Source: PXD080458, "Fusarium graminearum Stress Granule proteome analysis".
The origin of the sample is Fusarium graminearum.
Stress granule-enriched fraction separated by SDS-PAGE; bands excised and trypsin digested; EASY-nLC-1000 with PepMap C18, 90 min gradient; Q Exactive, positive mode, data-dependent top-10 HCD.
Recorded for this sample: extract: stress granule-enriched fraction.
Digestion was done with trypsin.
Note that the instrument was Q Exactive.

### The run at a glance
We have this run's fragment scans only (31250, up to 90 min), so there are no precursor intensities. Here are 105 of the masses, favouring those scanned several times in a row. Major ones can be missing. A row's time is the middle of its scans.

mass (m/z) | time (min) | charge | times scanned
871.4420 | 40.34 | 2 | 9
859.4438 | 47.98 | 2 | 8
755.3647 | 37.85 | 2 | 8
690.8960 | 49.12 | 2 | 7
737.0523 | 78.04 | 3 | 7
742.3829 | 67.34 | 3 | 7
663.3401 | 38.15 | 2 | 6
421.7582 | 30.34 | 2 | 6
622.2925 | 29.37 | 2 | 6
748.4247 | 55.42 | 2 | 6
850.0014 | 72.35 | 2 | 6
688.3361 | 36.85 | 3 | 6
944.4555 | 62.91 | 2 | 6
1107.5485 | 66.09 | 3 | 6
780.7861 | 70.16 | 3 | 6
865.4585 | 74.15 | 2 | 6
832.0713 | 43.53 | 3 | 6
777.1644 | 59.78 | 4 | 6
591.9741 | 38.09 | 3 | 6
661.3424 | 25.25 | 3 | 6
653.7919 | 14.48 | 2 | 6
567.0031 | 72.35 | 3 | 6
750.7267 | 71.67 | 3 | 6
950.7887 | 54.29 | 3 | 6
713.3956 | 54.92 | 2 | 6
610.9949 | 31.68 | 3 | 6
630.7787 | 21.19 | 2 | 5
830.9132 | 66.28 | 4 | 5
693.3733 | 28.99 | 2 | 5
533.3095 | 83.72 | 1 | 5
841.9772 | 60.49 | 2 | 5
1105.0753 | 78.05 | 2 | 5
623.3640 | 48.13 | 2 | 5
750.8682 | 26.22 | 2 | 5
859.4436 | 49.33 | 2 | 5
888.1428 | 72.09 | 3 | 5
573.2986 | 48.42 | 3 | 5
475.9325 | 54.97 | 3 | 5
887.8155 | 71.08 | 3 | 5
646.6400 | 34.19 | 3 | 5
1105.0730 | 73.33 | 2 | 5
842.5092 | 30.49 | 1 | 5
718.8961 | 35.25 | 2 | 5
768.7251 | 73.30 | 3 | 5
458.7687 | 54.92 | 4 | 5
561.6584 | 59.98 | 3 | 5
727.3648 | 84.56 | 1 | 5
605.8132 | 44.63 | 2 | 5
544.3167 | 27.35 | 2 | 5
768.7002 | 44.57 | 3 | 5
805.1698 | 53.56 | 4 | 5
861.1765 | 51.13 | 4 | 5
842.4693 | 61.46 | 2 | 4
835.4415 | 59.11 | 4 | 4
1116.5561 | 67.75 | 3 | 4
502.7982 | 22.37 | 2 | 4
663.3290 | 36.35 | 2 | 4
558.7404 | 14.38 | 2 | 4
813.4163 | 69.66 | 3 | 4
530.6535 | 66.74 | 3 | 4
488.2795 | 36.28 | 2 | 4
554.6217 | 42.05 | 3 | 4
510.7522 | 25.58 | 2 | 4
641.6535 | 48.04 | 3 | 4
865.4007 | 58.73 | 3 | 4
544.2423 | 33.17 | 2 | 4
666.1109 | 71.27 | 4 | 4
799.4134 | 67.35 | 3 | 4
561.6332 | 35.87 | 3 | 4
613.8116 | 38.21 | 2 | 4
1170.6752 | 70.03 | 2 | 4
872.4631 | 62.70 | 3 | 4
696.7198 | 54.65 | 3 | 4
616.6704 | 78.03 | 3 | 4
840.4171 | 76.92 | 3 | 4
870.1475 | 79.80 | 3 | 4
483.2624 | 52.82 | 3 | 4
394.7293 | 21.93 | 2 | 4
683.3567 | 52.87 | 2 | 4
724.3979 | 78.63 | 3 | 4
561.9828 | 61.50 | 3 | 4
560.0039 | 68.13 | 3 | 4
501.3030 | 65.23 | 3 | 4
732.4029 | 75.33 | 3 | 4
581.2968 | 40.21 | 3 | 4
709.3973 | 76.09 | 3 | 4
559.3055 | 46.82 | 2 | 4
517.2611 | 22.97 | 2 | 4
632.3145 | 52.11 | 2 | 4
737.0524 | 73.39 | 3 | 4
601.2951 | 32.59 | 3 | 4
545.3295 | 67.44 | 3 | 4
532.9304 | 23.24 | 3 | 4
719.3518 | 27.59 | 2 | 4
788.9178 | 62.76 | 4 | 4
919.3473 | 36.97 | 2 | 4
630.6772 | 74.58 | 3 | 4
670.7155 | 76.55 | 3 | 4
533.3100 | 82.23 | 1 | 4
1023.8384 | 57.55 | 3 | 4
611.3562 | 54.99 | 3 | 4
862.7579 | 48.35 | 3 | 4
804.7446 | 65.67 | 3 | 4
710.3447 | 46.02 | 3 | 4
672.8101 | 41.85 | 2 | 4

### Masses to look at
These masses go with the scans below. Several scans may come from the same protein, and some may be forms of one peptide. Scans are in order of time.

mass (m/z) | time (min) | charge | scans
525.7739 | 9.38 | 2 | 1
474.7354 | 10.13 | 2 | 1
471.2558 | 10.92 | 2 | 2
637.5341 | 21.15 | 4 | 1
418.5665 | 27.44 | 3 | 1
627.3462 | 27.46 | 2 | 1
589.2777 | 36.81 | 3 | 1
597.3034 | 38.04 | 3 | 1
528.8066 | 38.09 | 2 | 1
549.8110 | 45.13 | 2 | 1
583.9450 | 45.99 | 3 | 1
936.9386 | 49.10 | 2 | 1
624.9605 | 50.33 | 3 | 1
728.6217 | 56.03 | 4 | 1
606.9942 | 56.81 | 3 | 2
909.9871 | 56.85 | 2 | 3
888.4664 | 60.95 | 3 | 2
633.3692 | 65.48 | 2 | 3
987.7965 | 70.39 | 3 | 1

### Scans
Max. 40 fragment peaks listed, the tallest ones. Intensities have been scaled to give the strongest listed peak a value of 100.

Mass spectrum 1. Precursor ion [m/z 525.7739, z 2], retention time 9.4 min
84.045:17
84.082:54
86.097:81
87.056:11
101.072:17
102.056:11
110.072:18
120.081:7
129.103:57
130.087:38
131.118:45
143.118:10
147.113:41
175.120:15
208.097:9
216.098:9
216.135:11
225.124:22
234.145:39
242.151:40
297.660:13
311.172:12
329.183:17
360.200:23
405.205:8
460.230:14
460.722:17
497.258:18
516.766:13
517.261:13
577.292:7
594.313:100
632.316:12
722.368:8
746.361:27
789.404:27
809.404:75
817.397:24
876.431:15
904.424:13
Proposed peptide: LQSQPHGAGR
Confidence: 90%
From: Uncharacterized protein (FUG_LOCUS356290, A0A2H3FK01, Gibberella zeae)
What each peak is: 84.045 is immonium Q-NH3; 86.097 is immonium L/I; 101.072 is immonium Q; 110.072 is immonium H; 175.120 is y1; 216.098 is internal QS; 225.124 is b2-NH3; 242.151 is b2; 297.660 is y6++; 311.172 is b3-H2O; 329.183 is b3; 360.200 is y4; 405.205 is y8++; 460.230 is y9-H2O++; 460.722 is y9-NH3++; 497.258 is y5; 516.766 is prec-H2O++; 517.261 is prec-NH3++; 594.313 is y6; 722.368 is y7; 809.404 is y8; 876.431 is b9

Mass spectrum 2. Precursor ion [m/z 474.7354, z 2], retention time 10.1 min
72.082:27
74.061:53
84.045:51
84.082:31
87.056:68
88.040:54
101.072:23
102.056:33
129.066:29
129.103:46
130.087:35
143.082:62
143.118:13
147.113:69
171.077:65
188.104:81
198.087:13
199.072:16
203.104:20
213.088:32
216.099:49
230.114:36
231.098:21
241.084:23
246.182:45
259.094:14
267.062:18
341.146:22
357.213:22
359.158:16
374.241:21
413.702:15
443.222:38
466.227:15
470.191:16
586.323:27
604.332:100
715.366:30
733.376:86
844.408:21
Proposed peptide: NTEETQVK
Confidence: 99%
From: Eukaryotic translation initiation factor 2 subunit alpha (FUG_LOCUS356207, A0A2H3FK64, Gibberella zeae)
What each peak is: 72.082 is immonium V; 74.061 is immonium T; 84.045 is immonium E-H2O; 84.082 is immonium K-NH3; 87.056 is a1; 101.072 is immonium Q; 102.056 is immonium E; 129.103 is y1-H2O; 130.087 is y1-NH3; 147.113 is y1; 188.104 is a2; 198.087 is b2-H2O; 199.072 is b2-NH3; 203.104 is internal TE-CO; 213.088 is internal TE-H2O; 216.099 is b2; 230.114 is internal TQ; 231.098 is internal TE; 241.084 is internal EE-H2O; 246.182 is y2; 259.094 is internal EE; 341.146 is internal ETQ-H2O; 357.213 is y3-NH3; 359.158 is internal ETQ; 374.241 is y3; 466.227 is prec-NH3++; 586.323 is y5-H2O; 604.332 is y5; 715.366 is y6-H2O; 733.376 is y6

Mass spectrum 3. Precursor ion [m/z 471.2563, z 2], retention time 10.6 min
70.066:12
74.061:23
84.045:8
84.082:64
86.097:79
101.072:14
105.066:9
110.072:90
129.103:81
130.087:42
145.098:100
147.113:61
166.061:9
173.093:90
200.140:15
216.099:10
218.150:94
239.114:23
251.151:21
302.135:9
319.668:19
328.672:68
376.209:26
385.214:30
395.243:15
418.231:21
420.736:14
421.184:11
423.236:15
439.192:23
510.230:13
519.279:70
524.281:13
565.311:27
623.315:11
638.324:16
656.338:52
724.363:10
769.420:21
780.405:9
Proposed peptide: TALHTAEAK
Confidence: 99%
From: Eukaryotic translation initiation factor 2 subunit alpha (FUG_LOCUS356207, A0A2H3FK64, Gibberella zeae)
What each peak is: 74.061 is a1; 84.045 is immonium E-H2O; 84.082 is immonium K-NH3; 86.097 is immonium L/I; 110.072 is immonium H; 129.103 is y1-H2O; 130.087 is y1-NH3; 145.098 is a2; 147.113 is y1; 173.093 is b2; 200.140 is y2-H2O; 218.150 is y2; 239.114 is internal HT; 251.151 is internal LH; 302.135 is internal TAE; 319.668 is y6-H2O++; 328.672 is y6++; 376.209 is y7-H2O++; 385.214 is y7++; 395.243 is a4; 418.231 is y4; 420.736 is y8++; 423.236 is b4; 439.192 is internal HTAE; 519.279 is y5; 524.281 is b5; 638.324 is y6-H2O; 656.338 is y6; 724.363 is b7; 769.420 is y7

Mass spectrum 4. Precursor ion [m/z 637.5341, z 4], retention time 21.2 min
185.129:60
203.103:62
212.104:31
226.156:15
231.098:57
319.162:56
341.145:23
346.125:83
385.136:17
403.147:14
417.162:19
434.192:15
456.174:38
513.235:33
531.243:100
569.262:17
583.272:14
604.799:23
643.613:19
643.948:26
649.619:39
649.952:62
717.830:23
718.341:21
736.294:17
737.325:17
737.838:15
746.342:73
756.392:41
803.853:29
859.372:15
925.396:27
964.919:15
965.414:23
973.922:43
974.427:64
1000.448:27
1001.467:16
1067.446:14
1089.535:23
Proposed peptide: no reliable match

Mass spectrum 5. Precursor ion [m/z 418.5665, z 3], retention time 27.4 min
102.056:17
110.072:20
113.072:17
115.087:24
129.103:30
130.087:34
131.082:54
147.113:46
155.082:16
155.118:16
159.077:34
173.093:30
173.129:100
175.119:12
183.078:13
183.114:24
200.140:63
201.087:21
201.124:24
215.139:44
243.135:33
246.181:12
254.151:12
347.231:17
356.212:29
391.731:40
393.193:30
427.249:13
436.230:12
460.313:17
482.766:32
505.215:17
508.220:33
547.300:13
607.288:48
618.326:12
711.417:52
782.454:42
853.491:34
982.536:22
Proposed peptide: ASIEAAGGHLTVK
Confidence: 99%
From: Eukaryotic translation initiation factor 2 subunit alpha (FUG_LOCUS356207, A0A2H3FK64, Gibberella zeae)
What each peak is: 102.056 is immonium E; 110.072 is immonium H; 129.103 is y1-H2O; 130.087 is y1-NH3; 131.082 is a2; 147.113 is y1; 159.077 is b2; 173.093 is internal EA-CO; 173.129 is internal SI-CO; 183.078 is internal EA-H2O; 183.114 is internal SI-H2O; 201.087 is internal EA; 201.124 is internal SI; 215.139 is internal LT; 243.135 is internal IE; 246.181 is y2; 254.151 is b3-H2O; 347.231 is y3; 356.212 is y7++; 391.731 is y8++; 427.249 is y9++; 460.313 is y4; 482.766 is y10-H2O++; 711.417 is y7; 782.454 is y8; 853.491 is y9; 982.536 is y10

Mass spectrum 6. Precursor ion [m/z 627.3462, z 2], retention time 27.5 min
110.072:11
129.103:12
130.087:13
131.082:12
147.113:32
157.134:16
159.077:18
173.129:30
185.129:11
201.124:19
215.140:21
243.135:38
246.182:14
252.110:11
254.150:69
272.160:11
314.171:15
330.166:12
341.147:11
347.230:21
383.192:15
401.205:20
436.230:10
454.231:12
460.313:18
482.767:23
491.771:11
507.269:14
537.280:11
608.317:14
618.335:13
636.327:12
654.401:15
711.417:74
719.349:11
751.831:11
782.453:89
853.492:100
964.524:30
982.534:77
The same neutral mass as scan 5, at another charge and at about the same time. Recurring here: that scan's y1, y2, y3, y4, y7, y8, y9 and y10.
Proposed peptide: ASIEAAGGHLTVK
Confidence: 99%
From: Eukaryotic translation initiation factor 2 subunit alpha (FUG_LOCUS356207, A0A2H3FK64, Gibberella zeae)
What each peak is: 110.072 is immonium H; 129.103 is y1-H2O; 130.087 is y1-NH3; 131.082 is a2; 147.113 is y1; 159.077 is b2; 173.129 is internal SI-CO; 201.124 is internal SI; 215.140 is internal LT; 243.135 is internal IE; 246.182 is y2; 252.110 is internal GGH; 254.150 is b3-H2O; 272.160 is b3; 314.171 is internal IEA; 330.166 is internal SIE; 347.230 is y3; 383.192 is b4-H2O; 401.205 is b4; 460.313 is y4; 482.767 is y10-H2O++; 491.771 is y10++; 654.401 is y6; 711.417 is y7; 782.453 is y8; 853.492 is y9; 964.524 is y10-H2O; 982.534 is y10

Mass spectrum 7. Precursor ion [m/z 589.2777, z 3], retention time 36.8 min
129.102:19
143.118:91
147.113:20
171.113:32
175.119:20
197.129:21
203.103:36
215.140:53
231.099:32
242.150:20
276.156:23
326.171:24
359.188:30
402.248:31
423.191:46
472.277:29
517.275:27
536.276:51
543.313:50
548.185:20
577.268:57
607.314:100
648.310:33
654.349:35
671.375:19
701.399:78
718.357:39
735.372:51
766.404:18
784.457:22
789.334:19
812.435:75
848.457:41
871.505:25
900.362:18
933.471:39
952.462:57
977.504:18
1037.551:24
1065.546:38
Proposed peptide: AVTESDDAELQALM(+15.99)EK
Confidence: 99%
From: Eukaryotic translation initiation factor 2 subunit alpha (FUG_LOCUS356207, A0A2H3FK64, Gibberella zeae)
What each peak is: 129.102 is y1-H2O; 143.118 is a2; 147.113 is y1; 171.113 is b2; 276.156 is y2; 359.188 is y6-H2O++; 423.191 is y3; 472.277 is y4-CH4SO; 536.276 is y4; 543.313 is y5-CH4SO; 607.314 is y5; 671.375 is y6-CH4SO; 735.372 is y6; 784.457 is y7-CH4SO; 789.334 is b8; 848.457 is y7; 900.362 is b9-H2O; 977.504 is y8

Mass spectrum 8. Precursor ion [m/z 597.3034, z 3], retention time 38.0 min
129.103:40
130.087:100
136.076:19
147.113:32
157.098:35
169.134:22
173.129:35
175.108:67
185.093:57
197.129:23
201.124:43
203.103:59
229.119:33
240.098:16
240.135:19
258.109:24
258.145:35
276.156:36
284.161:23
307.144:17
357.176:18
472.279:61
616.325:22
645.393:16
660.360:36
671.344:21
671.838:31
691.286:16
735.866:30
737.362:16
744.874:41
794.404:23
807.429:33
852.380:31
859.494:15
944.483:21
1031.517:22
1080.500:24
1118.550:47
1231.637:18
Proposed peptide: TTVEQLSSHFSTPVEK
Confidence: 99%
From: Spermatogenesis-associated protein 20-like TRX domain-containing protein (FUG_LOCUS392092, A0A4U9EYB7, Gibberella zeae)
What each peak is: 129.103 is y1-H2O; 130.087 is y1-NH3; 147.113 is y1; 169.134 is internal PV-CO; 173.129 is internal TV-CO; 175.108 is a2; 185.093 is b2-H2O; 197.129 is internal PV; 201.124 is internal TV; 203.103 is b2; 229.119 is internal VE; 240.098 is internal EQ-H2O; 258.109 is internal EQ; 258.145 is y2-H2O; 276.156 is y2; 284.161 is b3-H2O; 357.176 is internal VEQ; 472.279 is y4; 616.325 is y11++; 660.360 is y6; 671.344 is y12-H2O++; 671.838 is y12-NH3++; 735.866 is y13-H2O++; 744.874 is y13++; 794.404 is y14++; 807.429 is y7; 944.483 is y8; 1031.517 is y9; 1118.550 is y10; 1231.637 is y11

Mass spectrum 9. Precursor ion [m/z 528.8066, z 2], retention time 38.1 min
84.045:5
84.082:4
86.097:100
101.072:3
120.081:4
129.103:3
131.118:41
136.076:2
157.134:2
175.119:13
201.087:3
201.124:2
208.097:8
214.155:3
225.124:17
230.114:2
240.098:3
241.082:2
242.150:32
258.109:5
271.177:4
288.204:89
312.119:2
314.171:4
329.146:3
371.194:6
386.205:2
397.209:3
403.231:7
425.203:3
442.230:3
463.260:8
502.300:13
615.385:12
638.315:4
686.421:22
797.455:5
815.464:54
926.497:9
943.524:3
Proposed peptide: LQEAIVDIR
Confidence: 99%
From: Eukaryotic translation initiation factor 2 subunit alpha (FUG_LOCUS356207, A0A2H3FK64, Gibberella zeae)
What each peak is: 84.045 is immonium E-H2O; 86.097 is immonium L/I; 101.072 is immonium Q; 175.119 is y1; 201.087 is internal EA; 214.155 is a2; 225.124 is b2-NH3; 230.114 is internal QE-CO; 240.098 is internal QE-H2O; 242.150 is b2; 258.109 is internal QE; 271.177 is y2-NH3; 288.204 is y2; 314.171 is internal EAI; 329.146 is internal QEA; 371.194 is b3; 386.205 is y3-NH3; 403.231 is y3; 425.203 is b4-NH3; 442.230 is b4; 463.260 is y8-H2O++; 502.300 is y4; 615.385 is y5; 686.421 is y6; 797.455 is y7-H2O; 815.464 is y7; 926.497 is y8-NH3; 943.524 is y8

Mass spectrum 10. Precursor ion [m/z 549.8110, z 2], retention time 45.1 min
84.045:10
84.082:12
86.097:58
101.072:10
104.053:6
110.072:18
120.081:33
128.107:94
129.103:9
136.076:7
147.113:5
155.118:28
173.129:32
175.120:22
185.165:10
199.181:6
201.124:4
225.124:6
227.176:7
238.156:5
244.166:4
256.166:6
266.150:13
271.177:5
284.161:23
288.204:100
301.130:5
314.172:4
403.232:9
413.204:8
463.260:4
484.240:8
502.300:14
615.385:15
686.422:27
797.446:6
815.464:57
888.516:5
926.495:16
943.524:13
Relative to scan 9, the neutral mass is about 42.01 Da heavier. Shared peaks include that scan's y1, y2, y3, y4, y5, y6, y7 and y8. Shifted by that mass: that scan's b2 to 284.161, b3 to 413.204, b4 to 484.240.
Proposed peptide: (+42.01)-LQEAIVDIR
Confidence: 90%
From: Eukaryotic translation initiation factor 2 subunit alpha (FUG_LOCUS356207, A0A2H3FK64, Gibberella zeae)
What each peak is: 84.045 is immonium E-H2O; 86.097 is immonium L/I; 101.072 is immonium Q; 128.107 is a1; 175.120 is y1; 256.166 is a2; 266.150 is b2-H2O; 271.177 is y2-NH3; 284.161 is b2; 288.204 is y2; 314.172 is internal EAI; 403.232 is y3; 413.204 is b3; 463.260 is y8-H2O++; 484.240 is b4; 502.300 is y4; 615.385 is y5; 686.422 is y6; 797.446 is y7-H2O; 815.464 is y7; 926.495 is y8-NH3; 943.524 is y8

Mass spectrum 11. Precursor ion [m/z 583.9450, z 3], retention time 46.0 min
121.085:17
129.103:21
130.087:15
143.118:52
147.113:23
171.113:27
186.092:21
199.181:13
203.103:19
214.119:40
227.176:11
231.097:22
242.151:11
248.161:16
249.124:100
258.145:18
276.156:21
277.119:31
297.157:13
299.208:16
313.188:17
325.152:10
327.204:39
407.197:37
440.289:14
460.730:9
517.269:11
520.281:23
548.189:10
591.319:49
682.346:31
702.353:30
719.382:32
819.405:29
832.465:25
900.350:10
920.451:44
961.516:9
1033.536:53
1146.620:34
Against scan 7, this peptide measures about 16.00 Da lighter. Recurring here: scan 7's b2, y1 and y2. Shifted by that mass: that scan's y3 to 407.197, y4 to 520.281, y5 to 591.319, y6 to 719.382, y7 to 832.465.
Proposed peptide: AVTESDDAELQALMEK
Confidence: 99%
From: Eukaryotic translation initiation factor 2 subunit alpha (FUG_LOCUS356207, A0A2H3FK64, Gibberella zeae)
What each peak is: 129.103 is y1-H2O; 130.087 is y1-NH3; 143.118 is a2; 147.113 is y1; 171.113 is b2; 258.145 is y2-H2O; 276.156 is y2; 313.188 is internal LQA; 407.197 is y3; 520.281 is y4; 591.319 is y5; 702.353 is y6-NH3; 719.382 is y6; 832.465 is y7

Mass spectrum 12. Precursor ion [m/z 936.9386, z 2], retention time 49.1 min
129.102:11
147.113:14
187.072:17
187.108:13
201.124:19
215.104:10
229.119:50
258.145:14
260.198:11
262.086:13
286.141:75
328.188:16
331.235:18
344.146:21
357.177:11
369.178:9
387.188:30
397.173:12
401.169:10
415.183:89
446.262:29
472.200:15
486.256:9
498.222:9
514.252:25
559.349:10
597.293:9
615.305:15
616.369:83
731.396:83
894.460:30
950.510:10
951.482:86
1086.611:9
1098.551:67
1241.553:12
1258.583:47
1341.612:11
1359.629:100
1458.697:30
Proposed peptide: ADVEVTC(+57.02)FGYDGIDAIK
Confidence: 99%
From: Eukaryotic translation initiation factor 2 subunit alpha (FUG_LOCUS356207, A0A2H3FK64, Gibberella zeae)
What each peak is: 129.102 is y1-H2O; 147.113 is y1; 187.072 is b2; 187.108 is internal DV-CO; 201.124 is internal VT; 215.104 is internal DV; 229.119 is internal VE; 258.145 is a3; 260.198 is y2; 262.086 is internal TC(+57.02); 286.141 is b3; 328.188 is internal VEV; 331.235 is y3; 344.146 is internal DVE; 357.177 is internal GIDA; 387.188 is a4; 397.173 is b4-H2O; 401.169 is internal DGID; 415.183 is b4; 446.262 is y4; 486.256 is a5; 514.252 is b5; 559.349 is y5; 597.293 is b6-H2O; 615.305 is b6; 616.369 is y6; 731.396 is y7; 894.460 is y8; 951.482 is y9; 1098.551 is y10; 1241.553 is y11-NH3; 1258.583 is y11; 1341.612 is y12-H2O; 1359.629 is y12; 1458.697 is y13

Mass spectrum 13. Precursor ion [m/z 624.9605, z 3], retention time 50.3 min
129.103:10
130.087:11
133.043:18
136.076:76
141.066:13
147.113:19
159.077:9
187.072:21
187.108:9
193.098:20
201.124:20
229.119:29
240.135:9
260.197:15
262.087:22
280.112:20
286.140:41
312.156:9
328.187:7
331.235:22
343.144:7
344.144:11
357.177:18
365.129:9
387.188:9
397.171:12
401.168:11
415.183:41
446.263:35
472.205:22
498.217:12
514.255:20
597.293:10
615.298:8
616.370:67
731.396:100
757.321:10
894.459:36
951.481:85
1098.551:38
Same neutral mass as scan 12, in a different charge state. Shared peaks include scan 12's y2, y3, y4, y6, y7, y8, y9 and y10.
Proposed peptide: ADVEVTC(+57.02)FGYDGIDAIK
Confidence: 99%
From: Eukaryotic translation initiation factor 2 subunit alpha (FUG_LOCUS356207, A0A2H3FK64, Gibberella zeae)
What each peak is: 129.103 is y1-H2O; 130.087 is y1-NH3; 133.043 is immonium C(cam); 136.076 is immonium Y; 147.113 is y1; 159.077 is a2; 187.072 is b2; 201.124 is internal VT; 229.119 is internal VE; 260.197 is y2; 262.087 is internal TC(+57.02); 286.140 is b3; 328.187 is internal VEV; 331.235 is y3; 344.144 is internal DVE; 357.177 is internal GIDA; 365.129 is internal C(+57.02)FG; 387.188 is a4; 397.171 is b4-H2O; 401.168 is internal DGID; 415.183 is b4; 446.263 is y4; 514.255 is b5; 597.293 is b6-H2O; 615.298 is b6; 616.370 is y6; 731.396 is y7; 757.321 is b7-H2O; 894.459 is y8; 951.481 is y9; 1098.551 is y10

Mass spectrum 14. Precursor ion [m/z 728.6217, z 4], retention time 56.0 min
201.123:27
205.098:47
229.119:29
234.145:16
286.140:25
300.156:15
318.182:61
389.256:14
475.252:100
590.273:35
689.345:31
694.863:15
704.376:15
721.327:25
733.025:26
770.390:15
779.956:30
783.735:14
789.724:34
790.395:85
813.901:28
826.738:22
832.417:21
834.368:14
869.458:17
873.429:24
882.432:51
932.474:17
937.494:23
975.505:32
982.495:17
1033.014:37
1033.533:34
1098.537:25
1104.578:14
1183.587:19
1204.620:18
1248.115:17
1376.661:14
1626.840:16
Proposed peptide: no peptide assigned

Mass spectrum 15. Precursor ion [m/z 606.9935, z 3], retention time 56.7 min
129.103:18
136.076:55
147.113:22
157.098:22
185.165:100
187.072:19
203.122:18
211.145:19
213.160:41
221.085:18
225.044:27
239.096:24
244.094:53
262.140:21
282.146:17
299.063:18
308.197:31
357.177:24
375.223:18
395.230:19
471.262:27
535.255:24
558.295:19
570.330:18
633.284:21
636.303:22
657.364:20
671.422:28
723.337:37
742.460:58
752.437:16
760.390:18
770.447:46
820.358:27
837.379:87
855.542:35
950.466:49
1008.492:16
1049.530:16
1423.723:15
Proposed peptide: LVSPPLYVLNSTC(+57.02)LDK
Confidence: 99%
From: Eukaryotic translation initiation factor 2 subunit alpha (FUG_LOCUS356207, A0A2H3FK64, Gibberella zeae)
What each peak is: 129.103 is y1-H2O; 136.076 is immonium Y; 147.113 is y1; 185.165 is a2; 211.145 is internal PL; 213.160 is b2; 262.140 is y2; 282.146 is internal SPP; 308.197 is internal PPL; 375.223 is y3; 395.230 is internal SPPL; 471.262 is internal PPLY; 535.255 is y4; 570.330 is internal PPLYV; 636.303 is y5; 723.337 is y6; 752.437 is b7-H2O; 760.390 is y13++; 770.447 is b7; 820.358 is y7-NH3; 837.379 is y7; 950.466 is y8; 1049.530 is y9
Likely interfering peptide: DAGIIAGLNVLR/2 at m/z 606.36, with 187.072 is b2; 244.094 is b3; 357.177 is b4; 671.422 is y6; 742.460 is y7; 855.542 is y8

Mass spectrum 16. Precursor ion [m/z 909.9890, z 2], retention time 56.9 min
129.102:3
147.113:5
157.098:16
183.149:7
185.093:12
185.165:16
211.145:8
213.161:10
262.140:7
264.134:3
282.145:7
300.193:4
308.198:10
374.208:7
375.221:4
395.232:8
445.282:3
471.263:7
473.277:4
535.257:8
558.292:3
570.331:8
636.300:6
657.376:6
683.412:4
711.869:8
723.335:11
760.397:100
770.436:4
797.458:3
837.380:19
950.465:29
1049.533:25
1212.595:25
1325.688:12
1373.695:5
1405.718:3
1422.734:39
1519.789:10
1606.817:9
Same neutral mass as scan 15, in a different charge state and at about the same time. Recurring here: that scan's y3, y4, y5, y6, y7, y8, y9 and y13++.
Proposed peptide: LVSPPLYVLNSTC(+57.02)LDK
Confidence: 99%
From: Eukaryotic translation initiation factor 2 subunit alpha (FUG_LOCUS356207, A0A2H3FK64, Gibberella zeae)
What each peak is: 129.102 is y1-H2O; 147.113 is y1; 157.098 is internal SP-CO; 183.149 is internal PL-CO; 185.093 is internal SP; 185.165 is a2; 211.145 is internal PL; 213.161 is b2; 262.140 is y2; 264.134 is internal SPP-H2O; 282.145 is internal SPP; 300.193 is b3; 308.198 is internal PPL; 374.208 is internal PLY; 375.221 is y3; 395.232 is internal SPPL; 471.263 is internal PPLY; 473.277 is internal PLYV; 535.257 is y4; 570.331 is internal PPLYV; 636.300 is y5; 683.412 is internal PPLYVL; 711.869 is y12++; 723.335 is y6; 760.397 is y13++; 837.380 is y7; 950.465 is y8; 1049.533 is y9; 1212.595 is y10; 1325.688 is y11; 1405.718 is y12-NH3; 1422.734 is y12; 1519.789 is y13; 1606.817 is y14

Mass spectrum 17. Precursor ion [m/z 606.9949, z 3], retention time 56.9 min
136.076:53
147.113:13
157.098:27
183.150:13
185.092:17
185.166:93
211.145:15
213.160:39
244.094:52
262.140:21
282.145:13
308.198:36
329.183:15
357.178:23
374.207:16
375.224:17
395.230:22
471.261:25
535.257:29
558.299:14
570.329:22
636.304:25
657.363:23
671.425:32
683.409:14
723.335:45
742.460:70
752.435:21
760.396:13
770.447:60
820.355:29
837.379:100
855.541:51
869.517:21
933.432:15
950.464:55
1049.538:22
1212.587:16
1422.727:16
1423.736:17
The same neutral mass as scan 16, at another charge and at about the same time. Recurring here: that scan's y5, y6, y7, y8, y9, y10, y12 and y13++.
Proposed peptide: LVSPPLYVLNSTC(+57.02)LDK
Confidence: 99%
From: Eukaryotic translation initiation factor 2 subunit alpha (FUG_LOCUS356207, A0A2H3FK64, Gibberella zeae)
What each peak is: 136.076 is immonium Y; 147.113 is y1; 157.098 is internal SP-CO; 183.150 is internal PL-CO; 185.092 is internal SP; 185.166 is a2; 211.145 is internal PL; 213.160 is b2; 262.140 is y2; 282.145 is internal SPP; 308.198 is internal PPL; 374.207 is internal PLY; 375.224 is y3; 395.230 is internal SPPL; 471.261 is internal PPLY; 535.257 is y4; 570.329 is internal PPLYV; 636.304 is y5; 723.335 is y6; 752.435 is b7-H2O; 760.396 is y13++; 770.447 is b7; 820.355 is y7-NH3; 837.379 is y7; 869.517 is b8; 933.432 is y8-NH3; 950.464 is y8; 1049.538 is y9; 1212.587 is y10; 1422.727 is y12; 1423.736 is y12 isotope
Likely interfering peptide: DAGIIAGLNVLR/2 at m/z 606.36, with 244.094 is b3; 357.178 is b4; 671.425 is y6; 742.460 is y7; 855.541 is y8

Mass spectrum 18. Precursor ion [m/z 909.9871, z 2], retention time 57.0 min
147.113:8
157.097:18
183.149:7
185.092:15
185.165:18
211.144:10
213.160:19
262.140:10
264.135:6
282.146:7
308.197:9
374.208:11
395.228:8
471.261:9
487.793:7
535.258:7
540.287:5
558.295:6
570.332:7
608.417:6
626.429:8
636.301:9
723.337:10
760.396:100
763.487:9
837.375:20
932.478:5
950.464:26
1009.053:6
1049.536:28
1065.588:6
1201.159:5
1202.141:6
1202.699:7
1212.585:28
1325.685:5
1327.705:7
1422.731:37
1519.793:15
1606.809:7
Same neutral mass as scan 15, in a different charge state and at about the same time. Recurring here: scan 15's y2, y4, y5, y6, y7, y8, y9 and y13++.
Proposed peptide: LVSPPLYVLNSTC(+57.02)LDK
Confidence: 99%
From: Eukaryotic translation initiation factor 2 subunit alpha (FUG_LOCUS356207, A0A2H3FK64, Gibberella zeae)
What each peak is: 147.113 is y1; 157.097 is internal SP-CO; 183.149 is internal PL-CO; 185.092 is internal SP; 185.165 is a2; 211.144 is internal PL; 213.160 is b2; 262.140 is y2; 264.135 is internal SPP-H2O; 282.146 is internal SPP; 308.197 is internal PPL; 374.208 is internal PLY; 395.228 is internal SPPL; 471.261 is internal PPLY; 535.258 is y4; 570.332 is internal PPLYV; 636.301 is y5; 723.337 is y6; 760.396 is y13++; 837.375 is y7; 950.464 is y8; 1049.536 is y9; 1212.585 is y10; 1325.685 is y11; 1422.731 is y12; 1519.793 is y13; 1606.809 is y14

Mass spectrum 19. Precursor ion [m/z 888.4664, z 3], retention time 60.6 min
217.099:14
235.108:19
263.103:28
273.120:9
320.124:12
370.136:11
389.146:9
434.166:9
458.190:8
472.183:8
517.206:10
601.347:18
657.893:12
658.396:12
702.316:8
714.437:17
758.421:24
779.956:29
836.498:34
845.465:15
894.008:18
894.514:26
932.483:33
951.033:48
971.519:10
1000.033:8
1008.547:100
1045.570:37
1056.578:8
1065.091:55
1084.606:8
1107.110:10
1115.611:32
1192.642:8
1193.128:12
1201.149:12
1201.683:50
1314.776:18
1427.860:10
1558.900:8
Proposed peptide: unidentified

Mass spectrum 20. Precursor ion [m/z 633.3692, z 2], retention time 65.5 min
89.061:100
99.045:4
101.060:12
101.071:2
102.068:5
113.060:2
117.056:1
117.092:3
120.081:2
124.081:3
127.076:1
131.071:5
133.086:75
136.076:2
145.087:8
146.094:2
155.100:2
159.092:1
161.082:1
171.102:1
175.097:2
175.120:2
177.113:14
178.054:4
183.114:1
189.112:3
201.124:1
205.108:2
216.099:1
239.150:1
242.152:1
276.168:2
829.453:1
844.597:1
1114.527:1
Proposed peptide: unidentified

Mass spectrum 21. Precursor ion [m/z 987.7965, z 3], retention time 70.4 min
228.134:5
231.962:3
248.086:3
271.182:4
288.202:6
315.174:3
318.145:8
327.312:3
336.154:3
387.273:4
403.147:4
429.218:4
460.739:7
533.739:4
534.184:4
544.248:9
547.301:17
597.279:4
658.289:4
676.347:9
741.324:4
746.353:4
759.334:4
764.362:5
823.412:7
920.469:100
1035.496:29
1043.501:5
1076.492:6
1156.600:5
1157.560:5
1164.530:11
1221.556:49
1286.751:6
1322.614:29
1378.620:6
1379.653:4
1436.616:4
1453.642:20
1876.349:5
Proposed peptide: no reliable match

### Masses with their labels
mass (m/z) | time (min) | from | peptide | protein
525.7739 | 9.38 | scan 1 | LQSQPHGAGR | Uncharacterized protein (A0A2H3FK01)
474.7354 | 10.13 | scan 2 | NTEETQVK | Eukaryotic translation initiation factor 2 subunit alpha (A0A2H3FK64)
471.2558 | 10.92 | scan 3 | TALHTAEAK | Eukaryotic translation initiation factor 2 subunit alpha (A0A2H3FK64)
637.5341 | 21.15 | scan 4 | no label | -
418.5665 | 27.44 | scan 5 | ASIEAAGGHLTVK | Eukaryotic translation initiation factor 2 subunit alpha (A0A2H3FK64)
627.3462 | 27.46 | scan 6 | ASIEAAGGHLTVK | Eukaryotic translation initiation factor 2 subunit alpha (A0A2H3FK64)
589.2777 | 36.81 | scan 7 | AVTESDDAELQALM(+15.99)EK | Eukaryotic translation initiation factor 2 subunit alpha (A0A2H3FK64)
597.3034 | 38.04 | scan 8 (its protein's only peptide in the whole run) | TTVEQLSSHFSTPVEK | Spermatogenesis-associated protein 20-like TRX domain-containing protein (A0A4U9EYB7) (rests on one peptide)
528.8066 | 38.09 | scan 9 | LQEAIVDIR | Eukaryotic translation initiation factor 2 subunit alpha (A0A2H3FK64)
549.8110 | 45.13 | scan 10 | (+42.01)-LQEAIVDIR | Eukaryotic translation initiation factor 2 subunit alpha (A0A2H3FK64)
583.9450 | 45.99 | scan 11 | AVTESDDAELQALMEK | Eukaryotic translation initiation factor 2 subunit alpha (A0A2H3FK64)
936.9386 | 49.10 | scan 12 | ADVEVTC(+57.02)FGYDGIDAIK | Eukaryotic translation initiation factor 2 subunit alpha (A0A2H3FK64)
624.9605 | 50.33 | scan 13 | ADVEVTC(+57.02)FGYDGIDAIK | Eukaryotic translation initiation factor 2 subunit alpha (A0A2H3FK64)
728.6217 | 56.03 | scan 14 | no label | -
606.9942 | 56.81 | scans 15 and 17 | LVSPPLYVLNSTC(+57.02)LDK | Eukaryotic translation initiation factor 2 subunit alpha (A0A2H3FK64)
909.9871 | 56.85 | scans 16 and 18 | LVSPPLYVLNSTC(+57.02)LDK | Eukaryotic translation initiation factor 2 subunit alpha (A0A2H3FK64)
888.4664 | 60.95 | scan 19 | no label | -
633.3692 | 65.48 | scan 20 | no label | -
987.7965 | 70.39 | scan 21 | no label | -

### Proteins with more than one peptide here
- Scans 2, 3, 5, 6, 7, 9, 10, 11, 12, 13, 15, 16, 17 and 18: 7 peptides of Eukaryotic translation initiation factor 2 subunit alpha (FUG_LOCUS356207, A0A2H3FK64, Gibberella zeae). These scans cover residues 186-219, 222-237, 244-265 and 270-285 of its 310 residues.